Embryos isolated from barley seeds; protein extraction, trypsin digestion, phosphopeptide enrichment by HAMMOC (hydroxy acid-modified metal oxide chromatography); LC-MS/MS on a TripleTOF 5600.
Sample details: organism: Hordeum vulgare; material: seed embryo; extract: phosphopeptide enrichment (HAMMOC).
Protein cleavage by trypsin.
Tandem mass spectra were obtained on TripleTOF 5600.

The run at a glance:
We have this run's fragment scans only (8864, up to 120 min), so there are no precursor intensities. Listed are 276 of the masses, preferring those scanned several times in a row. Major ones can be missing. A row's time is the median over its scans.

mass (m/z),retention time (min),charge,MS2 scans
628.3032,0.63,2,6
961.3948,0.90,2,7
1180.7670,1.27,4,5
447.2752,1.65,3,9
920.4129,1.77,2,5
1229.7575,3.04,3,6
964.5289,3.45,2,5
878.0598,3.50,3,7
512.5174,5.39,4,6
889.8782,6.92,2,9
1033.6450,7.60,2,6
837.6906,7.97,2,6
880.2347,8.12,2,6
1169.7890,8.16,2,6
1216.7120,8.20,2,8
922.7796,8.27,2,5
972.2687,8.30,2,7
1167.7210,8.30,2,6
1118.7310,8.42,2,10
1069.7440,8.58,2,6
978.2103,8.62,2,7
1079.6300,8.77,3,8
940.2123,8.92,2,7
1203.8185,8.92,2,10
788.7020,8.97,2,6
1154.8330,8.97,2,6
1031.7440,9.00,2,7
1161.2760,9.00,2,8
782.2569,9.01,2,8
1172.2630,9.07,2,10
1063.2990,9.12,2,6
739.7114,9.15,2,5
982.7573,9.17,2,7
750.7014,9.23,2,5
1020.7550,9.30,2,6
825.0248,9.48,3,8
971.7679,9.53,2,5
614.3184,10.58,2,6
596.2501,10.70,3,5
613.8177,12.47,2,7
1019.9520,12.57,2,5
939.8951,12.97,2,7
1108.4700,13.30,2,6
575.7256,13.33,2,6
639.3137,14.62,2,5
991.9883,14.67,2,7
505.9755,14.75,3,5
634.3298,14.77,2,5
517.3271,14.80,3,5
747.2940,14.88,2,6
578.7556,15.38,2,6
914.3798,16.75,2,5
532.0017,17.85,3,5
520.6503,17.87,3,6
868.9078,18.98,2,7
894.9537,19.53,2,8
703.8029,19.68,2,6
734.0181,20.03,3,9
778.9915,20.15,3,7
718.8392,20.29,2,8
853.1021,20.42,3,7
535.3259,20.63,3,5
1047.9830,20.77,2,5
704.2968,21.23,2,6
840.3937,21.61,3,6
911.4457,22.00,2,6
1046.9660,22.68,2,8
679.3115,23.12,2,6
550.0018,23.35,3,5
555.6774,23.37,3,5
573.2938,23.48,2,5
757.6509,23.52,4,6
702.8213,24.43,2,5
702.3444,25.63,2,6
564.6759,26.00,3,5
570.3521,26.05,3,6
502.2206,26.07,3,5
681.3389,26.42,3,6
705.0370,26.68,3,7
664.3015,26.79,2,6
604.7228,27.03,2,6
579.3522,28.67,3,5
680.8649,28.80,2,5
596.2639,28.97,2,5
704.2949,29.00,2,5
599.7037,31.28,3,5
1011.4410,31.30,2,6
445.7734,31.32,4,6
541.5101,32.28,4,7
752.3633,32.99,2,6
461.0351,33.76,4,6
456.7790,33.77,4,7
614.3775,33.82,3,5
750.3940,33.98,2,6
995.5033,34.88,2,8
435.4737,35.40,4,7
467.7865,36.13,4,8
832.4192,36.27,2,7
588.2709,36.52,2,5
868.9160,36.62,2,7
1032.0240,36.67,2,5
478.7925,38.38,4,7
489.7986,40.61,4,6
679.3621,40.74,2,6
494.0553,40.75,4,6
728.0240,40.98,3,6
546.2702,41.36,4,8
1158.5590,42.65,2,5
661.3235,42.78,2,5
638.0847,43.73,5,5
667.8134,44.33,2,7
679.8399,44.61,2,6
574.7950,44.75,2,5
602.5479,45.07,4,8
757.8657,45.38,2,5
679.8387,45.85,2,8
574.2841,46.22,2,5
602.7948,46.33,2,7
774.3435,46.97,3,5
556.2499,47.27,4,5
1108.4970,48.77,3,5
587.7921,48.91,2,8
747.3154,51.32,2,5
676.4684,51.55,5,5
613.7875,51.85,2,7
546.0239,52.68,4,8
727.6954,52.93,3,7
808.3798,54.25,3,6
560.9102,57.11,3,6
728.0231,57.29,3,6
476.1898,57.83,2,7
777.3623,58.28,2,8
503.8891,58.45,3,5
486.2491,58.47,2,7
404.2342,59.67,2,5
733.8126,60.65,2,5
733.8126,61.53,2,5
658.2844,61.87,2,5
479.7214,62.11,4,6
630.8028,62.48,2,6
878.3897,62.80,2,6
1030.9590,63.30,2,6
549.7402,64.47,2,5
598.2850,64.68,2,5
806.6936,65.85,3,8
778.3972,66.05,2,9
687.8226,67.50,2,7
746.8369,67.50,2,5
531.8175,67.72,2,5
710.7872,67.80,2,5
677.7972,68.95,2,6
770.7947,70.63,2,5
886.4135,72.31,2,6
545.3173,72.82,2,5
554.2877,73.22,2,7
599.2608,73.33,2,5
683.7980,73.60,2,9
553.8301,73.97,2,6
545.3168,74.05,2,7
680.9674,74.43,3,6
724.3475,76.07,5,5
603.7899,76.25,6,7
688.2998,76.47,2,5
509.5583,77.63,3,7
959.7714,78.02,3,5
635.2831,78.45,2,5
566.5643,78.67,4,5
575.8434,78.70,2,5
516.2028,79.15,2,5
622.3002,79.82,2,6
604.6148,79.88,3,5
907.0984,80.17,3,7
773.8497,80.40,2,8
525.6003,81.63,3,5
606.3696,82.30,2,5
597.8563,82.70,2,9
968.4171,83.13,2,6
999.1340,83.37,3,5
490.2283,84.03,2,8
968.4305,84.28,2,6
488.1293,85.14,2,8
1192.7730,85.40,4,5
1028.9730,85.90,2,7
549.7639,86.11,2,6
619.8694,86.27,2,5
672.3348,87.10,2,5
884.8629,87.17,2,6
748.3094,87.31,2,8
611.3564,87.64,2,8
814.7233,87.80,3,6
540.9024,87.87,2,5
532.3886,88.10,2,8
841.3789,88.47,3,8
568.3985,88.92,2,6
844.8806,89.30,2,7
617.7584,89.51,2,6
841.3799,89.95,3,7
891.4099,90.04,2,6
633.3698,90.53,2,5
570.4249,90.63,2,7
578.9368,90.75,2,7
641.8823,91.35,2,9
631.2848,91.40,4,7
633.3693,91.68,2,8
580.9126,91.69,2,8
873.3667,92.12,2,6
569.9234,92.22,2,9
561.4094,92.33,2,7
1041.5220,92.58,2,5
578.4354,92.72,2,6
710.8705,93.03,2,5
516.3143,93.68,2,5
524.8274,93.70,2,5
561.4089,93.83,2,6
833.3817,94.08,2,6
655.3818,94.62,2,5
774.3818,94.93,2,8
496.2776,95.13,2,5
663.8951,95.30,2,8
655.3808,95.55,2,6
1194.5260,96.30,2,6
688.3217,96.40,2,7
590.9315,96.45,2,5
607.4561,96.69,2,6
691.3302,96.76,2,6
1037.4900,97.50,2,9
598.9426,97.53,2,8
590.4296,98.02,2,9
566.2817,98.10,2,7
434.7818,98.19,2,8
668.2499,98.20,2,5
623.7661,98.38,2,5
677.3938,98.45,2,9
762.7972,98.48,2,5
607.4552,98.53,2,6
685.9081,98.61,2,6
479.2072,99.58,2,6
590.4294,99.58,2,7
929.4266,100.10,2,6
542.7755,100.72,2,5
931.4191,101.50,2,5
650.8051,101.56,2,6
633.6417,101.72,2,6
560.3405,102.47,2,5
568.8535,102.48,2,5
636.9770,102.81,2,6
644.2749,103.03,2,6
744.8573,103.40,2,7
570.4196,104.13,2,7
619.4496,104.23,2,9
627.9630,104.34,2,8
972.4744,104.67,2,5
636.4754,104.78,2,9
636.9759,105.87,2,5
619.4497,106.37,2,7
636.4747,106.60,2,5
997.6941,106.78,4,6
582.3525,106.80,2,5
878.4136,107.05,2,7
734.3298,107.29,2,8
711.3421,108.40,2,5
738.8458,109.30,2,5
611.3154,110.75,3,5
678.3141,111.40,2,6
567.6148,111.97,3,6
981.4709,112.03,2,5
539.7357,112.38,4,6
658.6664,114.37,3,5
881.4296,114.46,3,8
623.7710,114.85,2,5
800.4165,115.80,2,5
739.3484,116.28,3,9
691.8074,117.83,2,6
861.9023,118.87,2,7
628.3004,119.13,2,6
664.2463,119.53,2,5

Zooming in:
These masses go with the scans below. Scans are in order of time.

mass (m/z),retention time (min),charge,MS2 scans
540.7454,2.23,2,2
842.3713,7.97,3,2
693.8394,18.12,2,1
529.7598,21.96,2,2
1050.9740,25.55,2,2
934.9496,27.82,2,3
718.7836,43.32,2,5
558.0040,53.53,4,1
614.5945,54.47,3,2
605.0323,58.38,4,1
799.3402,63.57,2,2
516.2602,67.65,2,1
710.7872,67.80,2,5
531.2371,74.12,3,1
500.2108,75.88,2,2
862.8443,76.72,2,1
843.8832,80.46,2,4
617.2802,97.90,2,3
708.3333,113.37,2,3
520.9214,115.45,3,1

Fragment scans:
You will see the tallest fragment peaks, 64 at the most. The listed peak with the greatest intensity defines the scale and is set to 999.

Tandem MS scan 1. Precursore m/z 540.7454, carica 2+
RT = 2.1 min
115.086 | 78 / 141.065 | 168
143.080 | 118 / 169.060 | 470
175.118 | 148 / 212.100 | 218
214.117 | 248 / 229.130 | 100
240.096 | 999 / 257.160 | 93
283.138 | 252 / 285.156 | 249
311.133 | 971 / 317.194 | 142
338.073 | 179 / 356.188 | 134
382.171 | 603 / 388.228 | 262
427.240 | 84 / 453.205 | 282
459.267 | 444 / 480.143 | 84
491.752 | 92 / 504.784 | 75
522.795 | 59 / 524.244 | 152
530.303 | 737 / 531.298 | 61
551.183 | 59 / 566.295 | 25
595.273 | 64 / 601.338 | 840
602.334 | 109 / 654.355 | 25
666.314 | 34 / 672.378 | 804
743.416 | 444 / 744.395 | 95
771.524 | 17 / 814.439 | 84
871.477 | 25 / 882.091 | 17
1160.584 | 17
Peak labels: y1 (175.118); y3 (317.194); y4 (388.228); y5 (459.267); y6 (530.303); y7 (601.338); y8 (672.378); y9 (743.416); y10 (814.439); y11 (871.477); b3 (338.073); b5 (480.143); b6 (551.183); y2-NH3 (229.130); b2-H3PO4 (169.060); b3-H3PO4 (240.096); b4-H3PO4 (311.133); b5-H3PO4 (382.171); b6-H3PO4 (453.205); b7-H3PO4 (524.244); b8-H3PO4 (595.273); b9-H3PO4 (666.314); p-H3PO4(2+) (491.752); int. AA-CO (115.086); int. AA (143.080); int. AAA (214.117); int. AAAA (285.156)
What it could be: {"(+42.01)-S(+79.97)GAAAAAAAAAR": "very high"}

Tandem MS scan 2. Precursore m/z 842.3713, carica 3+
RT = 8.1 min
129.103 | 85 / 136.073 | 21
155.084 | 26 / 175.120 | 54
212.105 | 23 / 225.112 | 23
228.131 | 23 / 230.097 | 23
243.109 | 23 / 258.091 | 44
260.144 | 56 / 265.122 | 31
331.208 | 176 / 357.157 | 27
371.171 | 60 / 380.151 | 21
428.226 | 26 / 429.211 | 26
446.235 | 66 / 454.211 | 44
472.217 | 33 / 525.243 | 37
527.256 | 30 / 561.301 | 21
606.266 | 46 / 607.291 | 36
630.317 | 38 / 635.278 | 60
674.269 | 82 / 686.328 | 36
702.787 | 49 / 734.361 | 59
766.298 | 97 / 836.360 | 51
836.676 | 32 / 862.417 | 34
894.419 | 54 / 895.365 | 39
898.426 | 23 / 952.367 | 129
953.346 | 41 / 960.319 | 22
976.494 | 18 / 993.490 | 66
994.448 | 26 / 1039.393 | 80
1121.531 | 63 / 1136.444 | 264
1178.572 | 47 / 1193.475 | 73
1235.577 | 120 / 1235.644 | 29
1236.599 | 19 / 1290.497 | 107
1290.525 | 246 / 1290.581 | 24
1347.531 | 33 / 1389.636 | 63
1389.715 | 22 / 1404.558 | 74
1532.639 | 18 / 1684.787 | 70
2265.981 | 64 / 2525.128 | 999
Peak labels: y1 (175.120); y3 (331.208); y4 (446.235); y5 (606.266); y6 (766.298); y8 (952.367); y9 (1039.393); y10 (1136.444); y11 (1193.475); y12 (1290.525); y13 (1347.531); y13(2+) (674.269); y14 (1404.558); y14(2+) (702.787); y15 (1532.639); y21 (2265.981); b2 (260.144); b5 (630.317); b7 (894.419); b8 (993.490); b9 (1121.531); b10 (1178.572); b11 (1235.577); y4-H2O (428.226); y4-NH3 (429.211); b13-H2O(2+) (686.328); p-H2O(3+) (836.360); int. GGP (212.105); int. PC(+57.02)-CO (230.097); int. QGG (243.109); int. PC(+57.02) (258.091); imm. Y (136.073)
What it could be: {"MKPC(+57.02)LTYVQGGPGPSGEC(+57.02)C(+57.02)N(+0.98)GVR": "very high"}

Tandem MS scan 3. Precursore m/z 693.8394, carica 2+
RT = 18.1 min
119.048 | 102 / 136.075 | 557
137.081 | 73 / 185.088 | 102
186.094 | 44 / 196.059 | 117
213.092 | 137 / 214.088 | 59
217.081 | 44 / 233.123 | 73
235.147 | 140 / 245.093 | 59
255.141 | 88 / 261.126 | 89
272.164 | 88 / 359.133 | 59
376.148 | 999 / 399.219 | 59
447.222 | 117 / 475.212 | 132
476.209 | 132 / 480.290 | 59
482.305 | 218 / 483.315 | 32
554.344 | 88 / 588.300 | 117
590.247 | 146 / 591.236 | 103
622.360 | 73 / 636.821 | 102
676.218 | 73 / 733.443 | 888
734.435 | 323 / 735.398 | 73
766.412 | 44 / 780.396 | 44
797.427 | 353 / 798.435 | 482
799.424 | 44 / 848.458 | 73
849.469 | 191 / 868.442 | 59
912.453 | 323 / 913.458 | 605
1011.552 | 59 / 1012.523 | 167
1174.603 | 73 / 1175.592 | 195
Peak labels: y4 (482.305); y7 (797.427); y7(2+) (399.219); y8 (912.453); b3 (376.148); b4 (475.212); b5 (590.247); y2-NH3 (255.141); y7-NH3 (780.396); y8-CH4SO (848.458); a2 (185.088); a4 (447.222); imm. Y (136.075)
What it could be: {"DPYVDPM(+15.99)APLPR": "high"}

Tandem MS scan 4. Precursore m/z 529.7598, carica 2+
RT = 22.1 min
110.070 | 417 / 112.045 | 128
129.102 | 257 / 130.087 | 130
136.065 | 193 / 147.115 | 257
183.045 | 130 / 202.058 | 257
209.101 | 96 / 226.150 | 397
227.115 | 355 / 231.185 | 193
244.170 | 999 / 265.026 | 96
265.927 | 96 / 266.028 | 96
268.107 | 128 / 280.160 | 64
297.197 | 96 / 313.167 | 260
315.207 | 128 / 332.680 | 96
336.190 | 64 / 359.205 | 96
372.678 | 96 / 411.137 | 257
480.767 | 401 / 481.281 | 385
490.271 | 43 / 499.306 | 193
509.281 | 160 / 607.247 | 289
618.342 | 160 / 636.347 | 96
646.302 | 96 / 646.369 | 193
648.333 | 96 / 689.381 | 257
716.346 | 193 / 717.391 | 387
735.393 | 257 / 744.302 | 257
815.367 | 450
Peak labels: y1 (147.115); y2 (244.170); y3 (315.207); b7 (815.367); y1-NH3 (130.087); y3-H2O (297.197); b2-NH3 (227.115); b3-H3PO4 (313.167); b7-H3PO4 (717.391); b7-H3PO4(2+) (359.205); imm. H (110.070)
What it could be: {"SRS(+79.97)PVHAPK": "moderate", "S(+79.97)RSPVHAPK": "very low"}

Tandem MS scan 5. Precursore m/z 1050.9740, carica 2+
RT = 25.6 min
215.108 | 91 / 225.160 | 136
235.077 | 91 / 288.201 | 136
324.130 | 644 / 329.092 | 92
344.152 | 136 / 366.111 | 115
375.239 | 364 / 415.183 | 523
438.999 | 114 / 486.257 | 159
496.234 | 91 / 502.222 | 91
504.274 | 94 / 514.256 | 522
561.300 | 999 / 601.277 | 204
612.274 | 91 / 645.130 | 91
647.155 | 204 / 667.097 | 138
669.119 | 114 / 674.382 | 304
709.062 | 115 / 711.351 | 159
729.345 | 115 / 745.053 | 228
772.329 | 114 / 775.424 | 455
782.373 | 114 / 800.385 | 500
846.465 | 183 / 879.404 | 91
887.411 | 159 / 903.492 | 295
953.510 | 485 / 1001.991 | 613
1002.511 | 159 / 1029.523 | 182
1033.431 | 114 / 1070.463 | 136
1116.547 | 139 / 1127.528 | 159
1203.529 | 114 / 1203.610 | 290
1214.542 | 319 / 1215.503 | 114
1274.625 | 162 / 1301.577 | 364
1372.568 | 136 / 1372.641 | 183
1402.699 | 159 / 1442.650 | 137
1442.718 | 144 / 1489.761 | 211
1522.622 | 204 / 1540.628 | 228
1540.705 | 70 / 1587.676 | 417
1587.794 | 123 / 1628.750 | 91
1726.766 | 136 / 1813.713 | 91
Peak labels: y2 (288.201); y3 (375.239); y4 (504.274); y5 (561.300); y6 (674.382); y7 (775.424); y8 (846.465); y9 (903.492); y11 (1127.528); y12 (1214.542); y13 (1301.577); y16 (1587.676); y18(2+) (879.404); b4 (415.183); b5 (514.256); b6 (601.277); b7 (729.345); b8 (800.385); b9 (887.411); b16 (1540.628); b19 (1813.713); y11-H3PO4 (1029.523); y12-H3PO4 (1116.547); y13-H3PO4 (1203.610); y14-H3PO4 (1274.625); y15-H3PO4 (1402.699); b5-H2O (496.234); b8-H2O (782.373); b16-H3PO4 (1442.650); b16-H2O (1522.622); b18-H3PO4 (1628.750); a5 (486.257); p-H3PO4(2+) (1001.991)
What it could be: {"DVEAVSQASSGS(+79.97)GATLGESLR": "high"}

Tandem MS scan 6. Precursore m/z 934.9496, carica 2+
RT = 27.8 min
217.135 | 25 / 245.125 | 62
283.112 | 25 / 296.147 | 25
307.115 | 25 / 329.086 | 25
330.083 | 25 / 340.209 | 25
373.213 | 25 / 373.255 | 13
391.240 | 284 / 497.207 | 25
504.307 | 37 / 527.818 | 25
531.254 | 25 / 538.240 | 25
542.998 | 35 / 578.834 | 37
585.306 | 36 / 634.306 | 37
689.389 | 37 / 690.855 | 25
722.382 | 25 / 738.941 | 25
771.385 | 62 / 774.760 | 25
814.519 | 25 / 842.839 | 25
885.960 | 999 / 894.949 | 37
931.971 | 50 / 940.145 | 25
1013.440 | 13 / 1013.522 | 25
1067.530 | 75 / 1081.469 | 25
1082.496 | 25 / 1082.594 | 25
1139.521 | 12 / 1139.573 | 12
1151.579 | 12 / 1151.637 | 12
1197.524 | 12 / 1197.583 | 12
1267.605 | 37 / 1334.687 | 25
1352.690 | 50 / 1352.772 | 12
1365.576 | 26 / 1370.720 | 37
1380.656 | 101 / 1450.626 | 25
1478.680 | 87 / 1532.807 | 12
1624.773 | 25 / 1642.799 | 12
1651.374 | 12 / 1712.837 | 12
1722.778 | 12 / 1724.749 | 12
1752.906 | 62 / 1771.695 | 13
Peak labels: y3 (391.240); y6 (689.389); y10 (1197.583); b5 (585.306); b7 (771.385); b12 (1365.576); b13 (1478.680); b15 (1722.778); y9-NH3 (1081.469); y12-NH3 (1380.656); b12-H3PO4 (1267.605); b12-H3PO4(2+) (634.306); b13-H3PO4(2+) (690.855); p-H3PO4(2+) (885.960)
What it could be: {"REGEISVQNS(+79.97)GQLPFK": "high"}

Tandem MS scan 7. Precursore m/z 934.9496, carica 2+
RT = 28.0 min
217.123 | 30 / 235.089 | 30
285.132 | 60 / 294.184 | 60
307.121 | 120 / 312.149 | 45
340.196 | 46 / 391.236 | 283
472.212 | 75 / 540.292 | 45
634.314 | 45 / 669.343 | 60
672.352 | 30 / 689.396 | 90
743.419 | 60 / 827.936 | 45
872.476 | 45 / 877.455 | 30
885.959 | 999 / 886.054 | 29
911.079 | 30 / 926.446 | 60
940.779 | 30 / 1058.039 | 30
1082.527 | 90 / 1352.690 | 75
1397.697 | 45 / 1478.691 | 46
The same precursor as scan 6 and at about the same time. Shared peaks include that scan's b13, y3 and y6.
Peak labels: y2 (294.184); y3 (391.236); y6 (689.396); y12 (1397.697); b4 (472.212); b13 (1478.691); y8-H3PO4 (872.476); b10-H3PO4 (1082.527); b12-H3PO4(2+) (634.314); p-H3PO4(2+) (885.959); p-NH3(2+) (926.446)
What it could be: {"REGEISVQNS(+79.97)GQLPFK": "moderate", "REGEIS(+79.97)VQNSGQLPFK": "very low"}

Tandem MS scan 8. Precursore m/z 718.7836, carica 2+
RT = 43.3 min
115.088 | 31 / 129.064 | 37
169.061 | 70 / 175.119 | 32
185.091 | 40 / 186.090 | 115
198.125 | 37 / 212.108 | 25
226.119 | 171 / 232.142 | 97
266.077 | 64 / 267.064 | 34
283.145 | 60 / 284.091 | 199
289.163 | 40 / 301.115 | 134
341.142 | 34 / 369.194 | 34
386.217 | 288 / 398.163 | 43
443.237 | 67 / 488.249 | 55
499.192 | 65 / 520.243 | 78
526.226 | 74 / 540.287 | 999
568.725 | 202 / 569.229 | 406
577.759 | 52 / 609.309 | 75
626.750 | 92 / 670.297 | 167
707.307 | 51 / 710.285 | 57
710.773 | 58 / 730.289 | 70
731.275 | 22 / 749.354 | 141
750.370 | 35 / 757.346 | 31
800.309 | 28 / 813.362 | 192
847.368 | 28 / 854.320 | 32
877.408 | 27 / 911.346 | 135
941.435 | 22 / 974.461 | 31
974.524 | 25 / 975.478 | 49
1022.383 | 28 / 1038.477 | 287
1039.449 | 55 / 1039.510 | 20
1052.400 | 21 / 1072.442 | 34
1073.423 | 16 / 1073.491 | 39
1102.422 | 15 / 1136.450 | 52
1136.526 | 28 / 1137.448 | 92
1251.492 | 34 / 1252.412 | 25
Peak labels: y1 (175.119); y2 (232.142); y3 (289.163); y4 (386.217); y5 (443.237); y6 (540.287); y8 (854.320); y9 (911.346); y11 (1136.450); y11(2+) (568.725); y12 (1251.492); b2 (186.090); b3 (301.115); b4 (398.163); b5 (526.226); b7 (730.289); y4-NH3 (369.194); y7-H3PO4 (609.309); y9-H3PO4 (813.362); y10-H3PO4 (941.435); y10-NH3 (1022.383); y11-H3PO4 (1038.477); b2-NH3 (169.061); b3-NH3 (284.091); p-NH3(2+) (710.285); int. PQ-CO (198.125); int. PQ (226.119)
What it could be: {"GQDPQGM(+15.99)S(+79.97)PGPGGR": "very high"}

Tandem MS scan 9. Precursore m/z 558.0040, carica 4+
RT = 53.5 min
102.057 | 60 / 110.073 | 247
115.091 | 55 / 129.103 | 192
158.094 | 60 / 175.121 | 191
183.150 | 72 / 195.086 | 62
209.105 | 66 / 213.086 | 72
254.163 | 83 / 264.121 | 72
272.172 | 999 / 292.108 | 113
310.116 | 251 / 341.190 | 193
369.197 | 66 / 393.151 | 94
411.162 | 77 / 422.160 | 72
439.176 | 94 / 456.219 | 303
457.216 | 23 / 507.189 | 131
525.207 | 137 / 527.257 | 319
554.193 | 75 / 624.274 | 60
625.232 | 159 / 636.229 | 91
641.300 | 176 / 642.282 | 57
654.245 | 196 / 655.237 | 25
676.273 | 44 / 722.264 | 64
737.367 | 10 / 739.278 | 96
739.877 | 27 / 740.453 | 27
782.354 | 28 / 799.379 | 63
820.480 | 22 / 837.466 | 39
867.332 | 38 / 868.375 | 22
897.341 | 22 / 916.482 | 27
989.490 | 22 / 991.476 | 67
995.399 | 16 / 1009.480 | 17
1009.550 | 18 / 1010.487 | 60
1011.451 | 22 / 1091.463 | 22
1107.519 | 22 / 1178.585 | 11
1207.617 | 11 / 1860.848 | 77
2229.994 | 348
Peak labels: y1 (175.121); y2 (272.172); y3 (439.176); y4 (554.193); y5 (625.232); y6 (739.278); y8 (897.341); b3 (310.116); b4 (411.162); b5 (525.207); b6 (654.245); y1-NH3 (158.094); y2-H2O (254.163); y3-H3PO4 (341.190); y4-H3PO4 (456.219); y5-H3PO4 (527.257); y6-H3PO4 (641.300); y6-NH3 (722.264); y8-H3PO4 (799.379); b3-H2O (292.108); b4-H2O (393.151); b5-H2O (507.189); b6-H2O (636.229); int. GH (195.086); int. PD (213.086); imm. H (110.073)
What it could be: {"DGHTNEPDKKPLGTNADS(+79.97)PR": "very high"}

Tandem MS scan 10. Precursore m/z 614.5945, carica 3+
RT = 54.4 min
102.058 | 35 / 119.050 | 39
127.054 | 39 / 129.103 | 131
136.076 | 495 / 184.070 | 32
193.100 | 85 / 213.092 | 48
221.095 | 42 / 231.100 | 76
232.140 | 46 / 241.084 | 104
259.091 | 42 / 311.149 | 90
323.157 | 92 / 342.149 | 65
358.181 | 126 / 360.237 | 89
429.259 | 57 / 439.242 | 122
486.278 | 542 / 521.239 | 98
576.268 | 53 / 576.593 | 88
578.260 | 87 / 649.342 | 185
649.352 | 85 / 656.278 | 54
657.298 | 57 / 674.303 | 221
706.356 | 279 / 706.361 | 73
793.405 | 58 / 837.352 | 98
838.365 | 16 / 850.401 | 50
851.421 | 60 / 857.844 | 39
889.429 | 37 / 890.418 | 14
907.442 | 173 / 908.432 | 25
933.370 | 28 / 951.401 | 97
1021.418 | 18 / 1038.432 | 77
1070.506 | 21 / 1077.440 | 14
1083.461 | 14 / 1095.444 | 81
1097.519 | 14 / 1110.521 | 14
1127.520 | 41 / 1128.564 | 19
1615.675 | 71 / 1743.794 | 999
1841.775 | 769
Peak labels: y3 (360.237); b6 (674.303); b7 (837.352); b9 (951.401); b10 (1038.432); b11 (1095.444); y1-H2O (129.103); y4-H3PO4 (429.259); y5-H3PO4 (486.278); y6-H3PO4 (649.342); y7-H3PO4 (706.361); y8-H3PO4 (793.405); y9-H3PO4 (850.401); y10-H3PO4 (907.442); y11-H3PO4 (1070.506); y12-H3PO4 (1127.520); y16-H3PO4 (1615.675); b6-H2O (656.278); b10-NH3 (1021.418); b11-H2O (1077.440); imm. Y (136.076)
What it could be: {"KTEEEGYGGSGYGS(+79.97)GRK": "very high"}

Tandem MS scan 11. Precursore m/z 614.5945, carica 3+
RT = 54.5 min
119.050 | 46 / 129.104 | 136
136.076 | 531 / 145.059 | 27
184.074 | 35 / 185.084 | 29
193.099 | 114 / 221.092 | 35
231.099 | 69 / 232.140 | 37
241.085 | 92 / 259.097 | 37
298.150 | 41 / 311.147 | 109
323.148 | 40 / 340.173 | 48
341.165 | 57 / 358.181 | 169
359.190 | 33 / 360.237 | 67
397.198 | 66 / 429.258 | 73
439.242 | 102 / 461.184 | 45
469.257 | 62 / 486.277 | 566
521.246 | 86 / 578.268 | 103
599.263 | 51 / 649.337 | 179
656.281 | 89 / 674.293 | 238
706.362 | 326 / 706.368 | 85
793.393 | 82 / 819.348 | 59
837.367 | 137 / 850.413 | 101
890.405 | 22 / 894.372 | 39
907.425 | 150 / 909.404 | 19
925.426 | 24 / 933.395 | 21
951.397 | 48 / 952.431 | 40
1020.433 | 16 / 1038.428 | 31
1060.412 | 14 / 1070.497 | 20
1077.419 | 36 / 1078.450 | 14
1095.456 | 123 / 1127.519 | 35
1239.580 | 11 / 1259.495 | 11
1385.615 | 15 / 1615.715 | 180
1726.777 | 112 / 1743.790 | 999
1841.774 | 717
Same precursor as scan 10 and at about the same time. The peaks in common include scan 10's b6, b7, b9, b10, b11 and y3.
Peak labels: y3 (360.237); b3 (359.190); b6 (674.293); b7 (837.367); b8 (894.372); b9 (951.397); b10 (1038.428); b11 (1095.456); y4-H3PO4 (429.258); y5-H3PO4 (486.277); y6-H3PO4 (649.337); y7-H3PO4 (706.362); y8-H3PO4 (793.393); y8-H3PO4(2+) (397.198); y9-H3PO4 (850.413); y10-H3PO4 (907.425); y11-H3PO4 (1070.497); y12-H3PO4 (1127.519); y14-H3PO4 (1385.615); y16-H3PO4 (1615.715); b5-H2O (599.263); b6-H2O (656.281); b7-H2O (819.348); b9-H2O (933.395); b10-H2O (1020.433); b11-H2O (1077.419); int. GS (145.059); int. GY (221.092); imm. Y (136.076)
What it could be: {"KTEEEGYGGSGYGS(+79.97)GRK": "very high"}

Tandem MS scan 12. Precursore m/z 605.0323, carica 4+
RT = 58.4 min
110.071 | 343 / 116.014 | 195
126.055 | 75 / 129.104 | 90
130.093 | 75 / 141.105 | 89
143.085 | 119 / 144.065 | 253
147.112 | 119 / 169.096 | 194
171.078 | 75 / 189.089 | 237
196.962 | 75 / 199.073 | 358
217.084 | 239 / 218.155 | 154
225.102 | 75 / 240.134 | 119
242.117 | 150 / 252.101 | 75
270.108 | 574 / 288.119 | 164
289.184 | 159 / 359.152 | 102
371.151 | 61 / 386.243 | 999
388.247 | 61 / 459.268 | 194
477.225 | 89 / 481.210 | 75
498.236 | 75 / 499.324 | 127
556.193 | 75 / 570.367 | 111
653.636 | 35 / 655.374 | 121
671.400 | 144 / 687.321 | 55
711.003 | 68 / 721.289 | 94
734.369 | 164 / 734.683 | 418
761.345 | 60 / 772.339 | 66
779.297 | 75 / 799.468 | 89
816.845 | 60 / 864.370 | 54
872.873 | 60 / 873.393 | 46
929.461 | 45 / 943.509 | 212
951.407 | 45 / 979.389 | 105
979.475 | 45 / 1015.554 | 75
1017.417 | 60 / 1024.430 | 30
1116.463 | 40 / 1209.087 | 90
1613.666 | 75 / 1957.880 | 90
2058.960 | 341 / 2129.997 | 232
Peak labels: y1 (147.112); y3 (289.184); y4 (386.243); y5 (499.324); y6 (570.367); y7 (671.400); y9 (799.468); y11 (943.509); y20 (1957.880); y20(2+) (979.475); y21 (2058.960); y22 (2129.997); b2 (217.084); b3 (288.119); b4 (359.152); y1-H2O (129.104); b2-H2O (199.073); b3-H2O (270.108); a2 (189.089); int. PA (169.096); int. PAA (240.134); imm. H (110.071)
What it could be: {"DTAATSTDDHNHHAGSGATALPAAK": "very high"}

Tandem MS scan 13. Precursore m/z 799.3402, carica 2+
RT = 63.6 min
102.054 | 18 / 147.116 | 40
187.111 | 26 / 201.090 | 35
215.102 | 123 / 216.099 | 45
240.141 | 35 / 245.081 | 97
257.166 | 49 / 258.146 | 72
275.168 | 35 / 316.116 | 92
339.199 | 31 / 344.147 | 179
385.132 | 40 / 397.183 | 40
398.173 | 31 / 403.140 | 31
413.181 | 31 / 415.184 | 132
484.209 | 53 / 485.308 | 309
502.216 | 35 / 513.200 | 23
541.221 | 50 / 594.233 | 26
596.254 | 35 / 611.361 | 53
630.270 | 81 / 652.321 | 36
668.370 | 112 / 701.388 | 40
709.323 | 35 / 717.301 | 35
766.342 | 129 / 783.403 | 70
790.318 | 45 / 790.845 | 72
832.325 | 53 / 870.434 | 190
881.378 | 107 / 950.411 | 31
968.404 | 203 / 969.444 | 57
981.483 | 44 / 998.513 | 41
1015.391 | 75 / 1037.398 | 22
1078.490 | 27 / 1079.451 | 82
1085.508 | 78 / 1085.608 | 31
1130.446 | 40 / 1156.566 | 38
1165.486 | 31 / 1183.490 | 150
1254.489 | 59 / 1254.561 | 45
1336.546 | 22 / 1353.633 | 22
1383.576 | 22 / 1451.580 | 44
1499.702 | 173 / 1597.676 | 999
Peak labels: y2 (275.168); y4 (485.308); y6 (709.323); y7 (766.342); y8 (881.378); y9 (968.404); y11 (1183.490); y13 (1383.576); b2 (215.102); b3 (344.147); b4 (415.184); b5 (502.216); b6 (630.270); b7 (717.301); b8 (832.325); b14 (1451.580); y2-NH3 (258.146); y6-H3PO4 (611.361); y7-H3PO4 (668.370); y8-H3PO4 (783.403); y9-H3PO4 (870.434); y9-H2O (950.411); y10-NH3 (1079.451); y11-H3PO4 (1085.508); y11-H2O (1165.486); y12-H3PO4 (1156.566); b5-H2O (484.209); b11-H3PO4 (1015.391); a2 (187.111); p (1597.676); int. SQ (216.099); int. DEA (316.116); int. PLQ (339.199); imm. E (102.054)
What it could be: {"VDEASQSDGGS(+79.97)PLQK": "very high"}

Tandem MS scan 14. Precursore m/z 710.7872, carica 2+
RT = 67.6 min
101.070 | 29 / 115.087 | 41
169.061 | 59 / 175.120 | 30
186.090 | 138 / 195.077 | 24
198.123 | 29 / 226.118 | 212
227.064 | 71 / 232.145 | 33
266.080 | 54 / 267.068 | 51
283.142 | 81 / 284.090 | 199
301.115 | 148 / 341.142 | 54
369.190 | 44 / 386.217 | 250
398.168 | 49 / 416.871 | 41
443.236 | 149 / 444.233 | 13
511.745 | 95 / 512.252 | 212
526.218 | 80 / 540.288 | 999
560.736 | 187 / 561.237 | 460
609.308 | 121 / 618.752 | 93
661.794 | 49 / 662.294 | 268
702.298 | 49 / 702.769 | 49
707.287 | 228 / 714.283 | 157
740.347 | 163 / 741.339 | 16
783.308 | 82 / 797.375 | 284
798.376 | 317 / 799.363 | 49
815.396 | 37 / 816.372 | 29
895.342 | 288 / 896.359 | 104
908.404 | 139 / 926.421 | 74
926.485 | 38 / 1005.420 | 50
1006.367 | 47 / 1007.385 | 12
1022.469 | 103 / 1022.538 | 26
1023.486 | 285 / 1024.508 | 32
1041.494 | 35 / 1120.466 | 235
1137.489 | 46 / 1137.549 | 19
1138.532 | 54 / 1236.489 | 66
Relative to scan 8, the neutral mass is about 15.99 Da lighter. Shared peaks include that scan's b3, b4, b5, y1, y2, y4, y5 and y6. Shifted by that mass, divided by the ion's charge: that scan's b7 to 714.283, y9 to 895.342, y11 to 1120.466, y11(2+) to 560.736.
Peak labels: y1 (175.120); y2 (232.145); y4 (386.217); y5 (443.236); y6 (540.288); y7 (707.287); y9 (895.342); y11 (1120.466); y11(2+) (560.736); b2 (186.090); b3 (301.115); b4 (398.168); b5 (526.218); b7 (714.283); y4-NH3 (369.190); y7-H3PO4 (609.308); y8-H3PO4 (740.347); y9-H3PO4 (797.375); y10-NH3 (1006.367); y11-H3PO4 (1022.469); y11-H3PO4(2+) (511.745); y12-H3PO4 (1137.489); b2-NH3 (169.061); b3-NH3 (284.090); b8-H3PO4 (783.308); p-H3PO4(2+) (661.794); int. PQ-CO (198.123); int. PQ (226.118); int. PQG (283.142); imm. Q (101.070)
What it could be: {"GQDPQGMS(+79.97)PGPGGR": "very high"}

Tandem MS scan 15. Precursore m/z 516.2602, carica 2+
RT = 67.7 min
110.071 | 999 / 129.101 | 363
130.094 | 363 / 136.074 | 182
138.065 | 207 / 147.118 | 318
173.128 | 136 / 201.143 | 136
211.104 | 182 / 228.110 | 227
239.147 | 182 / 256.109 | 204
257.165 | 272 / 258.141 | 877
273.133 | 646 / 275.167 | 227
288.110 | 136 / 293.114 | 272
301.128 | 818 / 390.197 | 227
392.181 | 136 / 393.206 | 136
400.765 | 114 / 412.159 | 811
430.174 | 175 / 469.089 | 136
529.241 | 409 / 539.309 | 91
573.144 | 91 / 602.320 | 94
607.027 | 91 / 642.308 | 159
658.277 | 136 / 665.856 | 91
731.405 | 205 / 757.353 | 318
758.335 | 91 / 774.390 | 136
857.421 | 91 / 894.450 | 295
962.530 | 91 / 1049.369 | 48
Peak labels: y2 (275.167); y3 (390.197); y6 (731.405); y7 (894.450); b2 (301.128); b3 (430.174); b4 (529.241); b6 (757.353); y1-H2O (129.101); y2-NH3 (258.141); b3-H2O (412.159); a2 (273.133); int. YE (293.114); int. YEV (392.181); imm. H (110.071); imm. Y (136.074)
What it could be: {"HYEVLDQK": "very high"}

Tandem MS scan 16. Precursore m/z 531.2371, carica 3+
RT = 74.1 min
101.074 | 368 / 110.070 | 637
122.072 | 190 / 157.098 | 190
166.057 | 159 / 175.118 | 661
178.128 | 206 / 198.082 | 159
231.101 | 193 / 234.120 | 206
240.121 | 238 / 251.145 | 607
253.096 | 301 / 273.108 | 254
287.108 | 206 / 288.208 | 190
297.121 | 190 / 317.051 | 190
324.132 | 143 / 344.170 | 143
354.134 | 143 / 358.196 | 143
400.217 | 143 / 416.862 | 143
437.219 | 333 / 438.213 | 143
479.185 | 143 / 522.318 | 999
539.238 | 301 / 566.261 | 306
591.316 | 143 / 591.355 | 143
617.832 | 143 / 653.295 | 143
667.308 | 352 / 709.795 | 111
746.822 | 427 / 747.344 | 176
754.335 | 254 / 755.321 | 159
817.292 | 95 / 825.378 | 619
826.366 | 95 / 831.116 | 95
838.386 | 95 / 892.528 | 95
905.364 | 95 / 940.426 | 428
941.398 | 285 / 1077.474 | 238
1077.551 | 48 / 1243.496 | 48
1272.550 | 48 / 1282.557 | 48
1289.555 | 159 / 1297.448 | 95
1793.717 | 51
Peak labels: y1 (175.118); y3 (437.219); y4 (566.261); y5 (667.308); y6 (754.335); y7 (825.378); y9 (1077.474); y9(2+) (539.238); y13(2+) (746.822); b2 (157.098); y11-H2O (1289.555); y12-NH3(2+) (709.795); int. HDA (324.132); imm. H (110.070)
What it could be: {"VGQETHDASTEFDR": "very high"}

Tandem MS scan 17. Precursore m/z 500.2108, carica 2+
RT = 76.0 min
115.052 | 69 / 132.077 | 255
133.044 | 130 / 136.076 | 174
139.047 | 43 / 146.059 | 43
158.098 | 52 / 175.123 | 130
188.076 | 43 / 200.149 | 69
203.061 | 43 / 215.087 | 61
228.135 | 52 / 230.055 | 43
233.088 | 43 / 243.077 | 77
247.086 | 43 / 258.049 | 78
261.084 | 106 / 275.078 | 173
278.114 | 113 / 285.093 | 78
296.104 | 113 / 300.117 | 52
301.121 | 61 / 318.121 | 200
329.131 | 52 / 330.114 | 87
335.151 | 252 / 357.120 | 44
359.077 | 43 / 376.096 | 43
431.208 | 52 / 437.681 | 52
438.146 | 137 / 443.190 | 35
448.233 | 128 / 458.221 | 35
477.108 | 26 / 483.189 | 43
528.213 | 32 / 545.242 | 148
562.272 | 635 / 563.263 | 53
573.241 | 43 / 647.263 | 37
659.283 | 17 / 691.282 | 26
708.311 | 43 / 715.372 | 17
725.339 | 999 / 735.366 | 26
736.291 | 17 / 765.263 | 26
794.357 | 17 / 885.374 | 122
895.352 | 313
Peak labels: y2 (335.151); y3 (448.233); y4 (562.272); y5 (725.339); y6 (885.374); y6(2+) (443.190); b2 (275.078); b3 (438.146); y2-NH3 (318.121); y3-NH3 (431.208); y4-NH3 (545.242); y5-NH3 (708.311); b5-H2O (647.263); a2 (247.086); int. NL (228.135); int. YN (278.114); imm. C(cam) (133.044); imm. Y (136.076)
What it could be: {"NC(+57.02)YNLC(+57.02)R": "very high"}

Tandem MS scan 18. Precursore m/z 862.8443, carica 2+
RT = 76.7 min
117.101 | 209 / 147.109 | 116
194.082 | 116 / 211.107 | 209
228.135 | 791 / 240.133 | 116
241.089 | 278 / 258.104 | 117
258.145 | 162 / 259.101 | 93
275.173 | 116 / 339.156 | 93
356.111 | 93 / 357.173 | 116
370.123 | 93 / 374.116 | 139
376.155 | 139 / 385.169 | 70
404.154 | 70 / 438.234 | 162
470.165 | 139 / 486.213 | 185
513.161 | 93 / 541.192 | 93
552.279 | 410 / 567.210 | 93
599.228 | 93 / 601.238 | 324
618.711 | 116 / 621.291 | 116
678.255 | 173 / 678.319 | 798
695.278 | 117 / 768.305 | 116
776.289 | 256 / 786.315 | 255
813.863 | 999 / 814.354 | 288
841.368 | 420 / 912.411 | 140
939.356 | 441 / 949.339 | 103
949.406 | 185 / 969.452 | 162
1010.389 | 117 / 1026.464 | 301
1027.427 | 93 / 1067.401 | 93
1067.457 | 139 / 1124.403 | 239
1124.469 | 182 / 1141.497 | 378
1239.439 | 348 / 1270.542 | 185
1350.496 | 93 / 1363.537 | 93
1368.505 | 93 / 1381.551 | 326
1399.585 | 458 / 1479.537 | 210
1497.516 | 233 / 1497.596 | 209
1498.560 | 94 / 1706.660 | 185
Peak labels: y1 (147.109); y2 (275.173); y3 (438.234); y5 (552.279); y7 (776.289); y8 (939.356); y9 (1010.389); y10 (1067.401); y12 (1239.439); y13 (1368.505); y14 (1497.516); b2 (228.135); b3 (357.173); b4 (486.213); b5 (601.238); b8 (786.315); b9 (949.406); y2-NH3 (258.145); y6-H3PO4 (621.291); y7-H3PO4 (678.319); y8-H3PO4 (841.368); y9-H3PO4 (912.411); y10-H3PO4 (969.452); y11-H3PO4 (1026.464); y12-H3PO4 (1141.497); y13-H3PO4 (1270.542); y13-H2O (1350.496); y14-H3PO4 (1399.585); y14-H2O (1479.537); b2-NH3 (211.107); b8-H2O (768.305); p-H3PO4(2+) (813.863); int. EED (374.116)
What it could be: {"VQEEDGGAYGS(+79.97)GGYQK": "very high"}

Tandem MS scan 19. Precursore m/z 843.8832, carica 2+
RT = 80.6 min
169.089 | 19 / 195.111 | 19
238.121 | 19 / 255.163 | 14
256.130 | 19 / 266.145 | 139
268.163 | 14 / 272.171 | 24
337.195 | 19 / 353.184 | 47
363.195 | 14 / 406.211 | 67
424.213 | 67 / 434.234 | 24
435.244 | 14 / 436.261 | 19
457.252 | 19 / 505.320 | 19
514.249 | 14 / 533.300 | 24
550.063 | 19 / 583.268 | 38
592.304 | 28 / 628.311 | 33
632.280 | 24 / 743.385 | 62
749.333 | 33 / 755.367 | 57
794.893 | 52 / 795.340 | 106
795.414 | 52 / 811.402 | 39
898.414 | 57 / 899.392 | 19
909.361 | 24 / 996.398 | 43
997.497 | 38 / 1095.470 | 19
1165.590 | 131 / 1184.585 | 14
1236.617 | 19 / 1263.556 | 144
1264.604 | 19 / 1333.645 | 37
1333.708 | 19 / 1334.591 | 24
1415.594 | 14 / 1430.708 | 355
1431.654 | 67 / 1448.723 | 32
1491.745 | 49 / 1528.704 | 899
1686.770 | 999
Peak labels: y2 (272.171); y5 (457.252); y8 (628.311); y11 (909.361); y12 (996.398); y13 (1095.470); y15 (1263.556); y15(2+) (632.280); y16 (1334.591); y17 (1431.654); y18 (1528.704); b3 (256.130); b4 (353.184); b5 (424.213); b7 (592.304); b18 (1415.594); y12-H3PO4 (898.414); y13-H3PO4 (997.497); y15-H3PO4 (1165.590); y16-H3PO4 (1236.617); y17-H3PO4 (1333.645); y18-H3PO4 (1430.708); b3-H2O (238.121); b5-H2O (406.211); p-H3PO4(2+) (794.893); p (1686.770)
What it could be: {"SAPPAPAVSGGS(+79.97)GGGGGAPR": "high", "SAPPAPAVS(+79.97)GGSGGGGGAPR": "very low"}

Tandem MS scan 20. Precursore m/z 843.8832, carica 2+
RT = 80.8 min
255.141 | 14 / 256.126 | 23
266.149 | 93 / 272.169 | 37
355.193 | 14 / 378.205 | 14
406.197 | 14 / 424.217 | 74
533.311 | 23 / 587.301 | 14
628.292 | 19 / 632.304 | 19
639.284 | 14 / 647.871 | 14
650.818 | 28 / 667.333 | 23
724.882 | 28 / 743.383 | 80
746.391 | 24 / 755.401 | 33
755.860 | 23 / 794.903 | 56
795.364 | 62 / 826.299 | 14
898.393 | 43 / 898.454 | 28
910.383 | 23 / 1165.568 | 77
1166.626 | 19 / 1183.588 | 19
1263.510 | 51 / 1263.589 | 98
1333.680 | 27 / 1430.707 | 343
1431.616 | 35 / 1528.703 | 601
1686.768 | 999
Peak labels: y2 (272.169); y15 (1263.510); y17 (1431.616); y18 (1528.703); b3 (256.126); b5 (424.217); y2-NH3 (255.141); y11-H2O(2+) (406.197); y12-H3PO4 (898.393); y15-H3PO4 (1165.568); y17-H3PO4 (1333.680); y17-H3PO4(2+) (667.333); y18-H3PO4 (1430.707); p-H3PO4(2+) (794.903); int. APP (266.149)
What it could be: {"SAPPAPAVS(+79.97)GGSGGGGGAPR": "low", "SAPPAPAVSGGS(+79.97)GGGGGAPR": "very low"}

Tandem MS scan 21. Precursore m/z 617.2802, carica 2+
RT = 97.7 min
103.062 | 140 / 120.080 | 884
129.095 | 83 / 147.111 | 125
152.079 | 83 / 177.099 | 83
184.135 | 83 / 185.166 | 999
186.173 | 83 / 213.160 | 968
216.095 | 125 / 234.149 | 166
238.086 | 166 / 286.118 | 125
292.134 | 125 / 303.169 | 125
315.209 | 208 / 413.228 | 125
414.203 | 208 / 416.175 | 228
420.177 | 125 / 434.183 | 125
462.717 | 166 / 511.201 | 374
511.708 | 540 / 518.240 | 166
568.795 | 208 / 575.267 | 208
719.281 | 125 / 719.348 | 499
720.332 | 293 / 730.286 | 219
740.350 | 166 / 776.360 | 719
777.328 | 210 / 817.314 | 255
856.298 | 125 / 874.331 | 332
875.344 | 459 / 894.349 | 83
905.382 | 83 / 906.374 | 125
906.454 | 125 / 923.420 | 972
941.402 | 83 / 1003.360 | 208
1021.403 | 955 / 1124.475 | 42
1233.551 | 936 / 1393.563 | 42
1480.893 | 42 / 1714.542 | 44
Peak labels: y1 (147.111); y2 (234.149); y7 (730.286); y8 (817.314); y9 (874.331); y10 (1021.403); y10(2+) (511.201); b2 (213.160); y3-H3PO4 (303.169); y6-H3PO4 (575.267); y9-H3PO4 (776.360); y10-H3PO4 (923.420); a2 (185.166); p (1233.551); imm. F (120.080)
What it could be: {"LVFGSGGSQS(+79.97)SK": "moderate", "LVFGSGGSQSS(+79.97)K": "very low", "LVFGSGGS(+79.97)QSSK": "very low"}

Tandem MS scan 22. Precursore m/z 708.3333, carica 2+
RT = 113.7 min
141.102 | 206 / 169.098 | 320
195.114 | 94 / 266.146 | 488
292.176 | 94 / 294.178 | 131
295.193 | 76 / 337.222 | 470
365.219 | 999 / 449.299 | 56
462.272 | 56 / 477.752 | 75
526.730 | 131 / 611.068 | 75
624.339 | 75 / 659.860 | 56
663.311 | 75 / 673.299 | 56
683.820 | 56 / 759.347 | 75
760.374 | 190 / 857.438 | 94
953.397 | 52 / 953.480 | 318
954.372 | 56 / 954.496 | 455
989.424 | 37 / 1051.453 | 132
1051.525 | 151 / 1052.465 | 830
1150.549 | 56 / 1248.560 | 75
Peak labels: y9 (1051.453); b2 (169.098); b4 (365.219); b5 (462.272); y9-H3PO4 (953.480); a2 (141.102); a4 (337.222); int. PP (195.114)
What it could be: {"APPVPPPPEGS(+79.97)YK": "moderate", "APPVPPPPEGSY(+79.97)K": "very low"}

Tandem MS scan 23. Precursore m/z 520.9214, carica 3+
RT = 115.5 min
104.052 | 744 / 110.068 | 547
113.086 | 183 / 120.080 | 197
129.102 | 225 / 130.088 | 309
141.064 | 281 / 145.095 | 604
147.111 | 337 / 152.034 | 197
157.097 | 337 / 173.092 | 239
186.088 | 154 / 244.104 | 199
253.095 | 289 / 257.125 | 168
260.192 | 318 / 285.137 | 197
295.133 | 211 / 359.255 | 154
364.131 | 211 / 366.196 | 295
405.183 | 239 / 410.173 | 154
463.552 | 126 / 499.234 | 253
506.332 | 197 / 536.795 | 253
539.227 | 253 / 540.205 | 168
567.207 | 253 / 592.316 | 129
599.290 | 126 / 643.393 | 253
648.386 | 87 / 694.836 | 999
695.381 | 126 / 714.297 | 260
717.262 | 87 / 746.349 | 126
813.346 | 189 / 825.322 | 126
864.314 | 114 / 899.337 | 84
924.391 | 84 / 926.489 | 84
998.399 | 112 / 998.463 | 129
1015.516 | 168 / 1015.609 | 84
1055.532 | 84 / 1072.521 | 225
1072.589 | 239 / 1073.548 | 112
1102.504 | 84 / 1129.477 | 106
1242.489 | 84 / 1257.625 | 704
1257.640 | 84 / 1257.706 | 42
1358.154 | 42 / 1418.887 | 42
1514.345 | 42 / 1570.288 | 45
Peak labels: y1 (147.111); y2 (260.192); y4 (506.332); y5 (643.393); y8 (1015.516); y9 (1072.521); y11 (1257.625); y12(2+) (694.836); b2 (173.092); y1-H2O (129.102); y1-NH3 (130.088); y9-NH3 (1055.532); a2 (145.095); imm. M (104.052); imm. F (120.080)
What it could be: {"ATMGQGEQDHFVLK": "very high"}

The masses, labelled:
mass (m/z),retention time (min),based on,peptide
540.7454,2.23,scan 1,(+42.01)-S(+79.97)GAAAAAAAAAR
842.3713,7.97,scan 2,MKPC(+57.02)LTYVQGGPGPSGEC(+57.02)C(+57.02)N(+0.98)GVR
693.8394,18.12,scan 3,DPYVDPM(+15.99)APLPR
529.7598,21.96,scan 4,SRS(+79.97)PVHAPK (site uncertain)
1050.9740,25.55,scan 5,DVEAVSQASSGS(+79.97)GATLGESLR
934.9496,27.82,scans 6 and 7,REGEISVQNS(+79.97)GQLPFK
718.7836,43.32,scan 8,GQDPQGM(+15.99)S(+79.97)PGPGGR
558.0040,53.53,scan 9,DGHTNEPDKKPLGTNADS(+79.97)PR
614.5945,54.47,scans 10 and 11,KTEEEGYGGSGYGS(+79.97)GRK
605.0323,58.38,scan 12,DTAATSTDDHNHHAGSGATALPAAK
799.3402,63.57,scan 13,VDEASQSDGGS(+79.97)PLQK
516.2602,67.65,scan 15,HYEVLDQK
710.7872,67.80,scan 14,GQDPQGMS(+79.97)PGPGGR
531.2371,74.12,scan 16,VGQETHDASTEFDR
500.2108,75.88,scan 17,NC(+57.02)YNLC(+57.02)R
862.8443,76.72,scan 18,VQEEDGGAYGS(+79.97)GGYQK
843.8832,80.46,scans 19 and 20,SAPPAPAVSGGS(+79.97)GGGGGAPR (site uncertain)
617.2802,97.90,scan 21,LVFGSGGSQS(+79.97)SK (site uncertain)
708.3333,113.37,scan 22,APPVPPPPEGS(+79.97)YK (site uncertain)
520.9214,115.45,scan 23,ATMGQGEQDHFVLK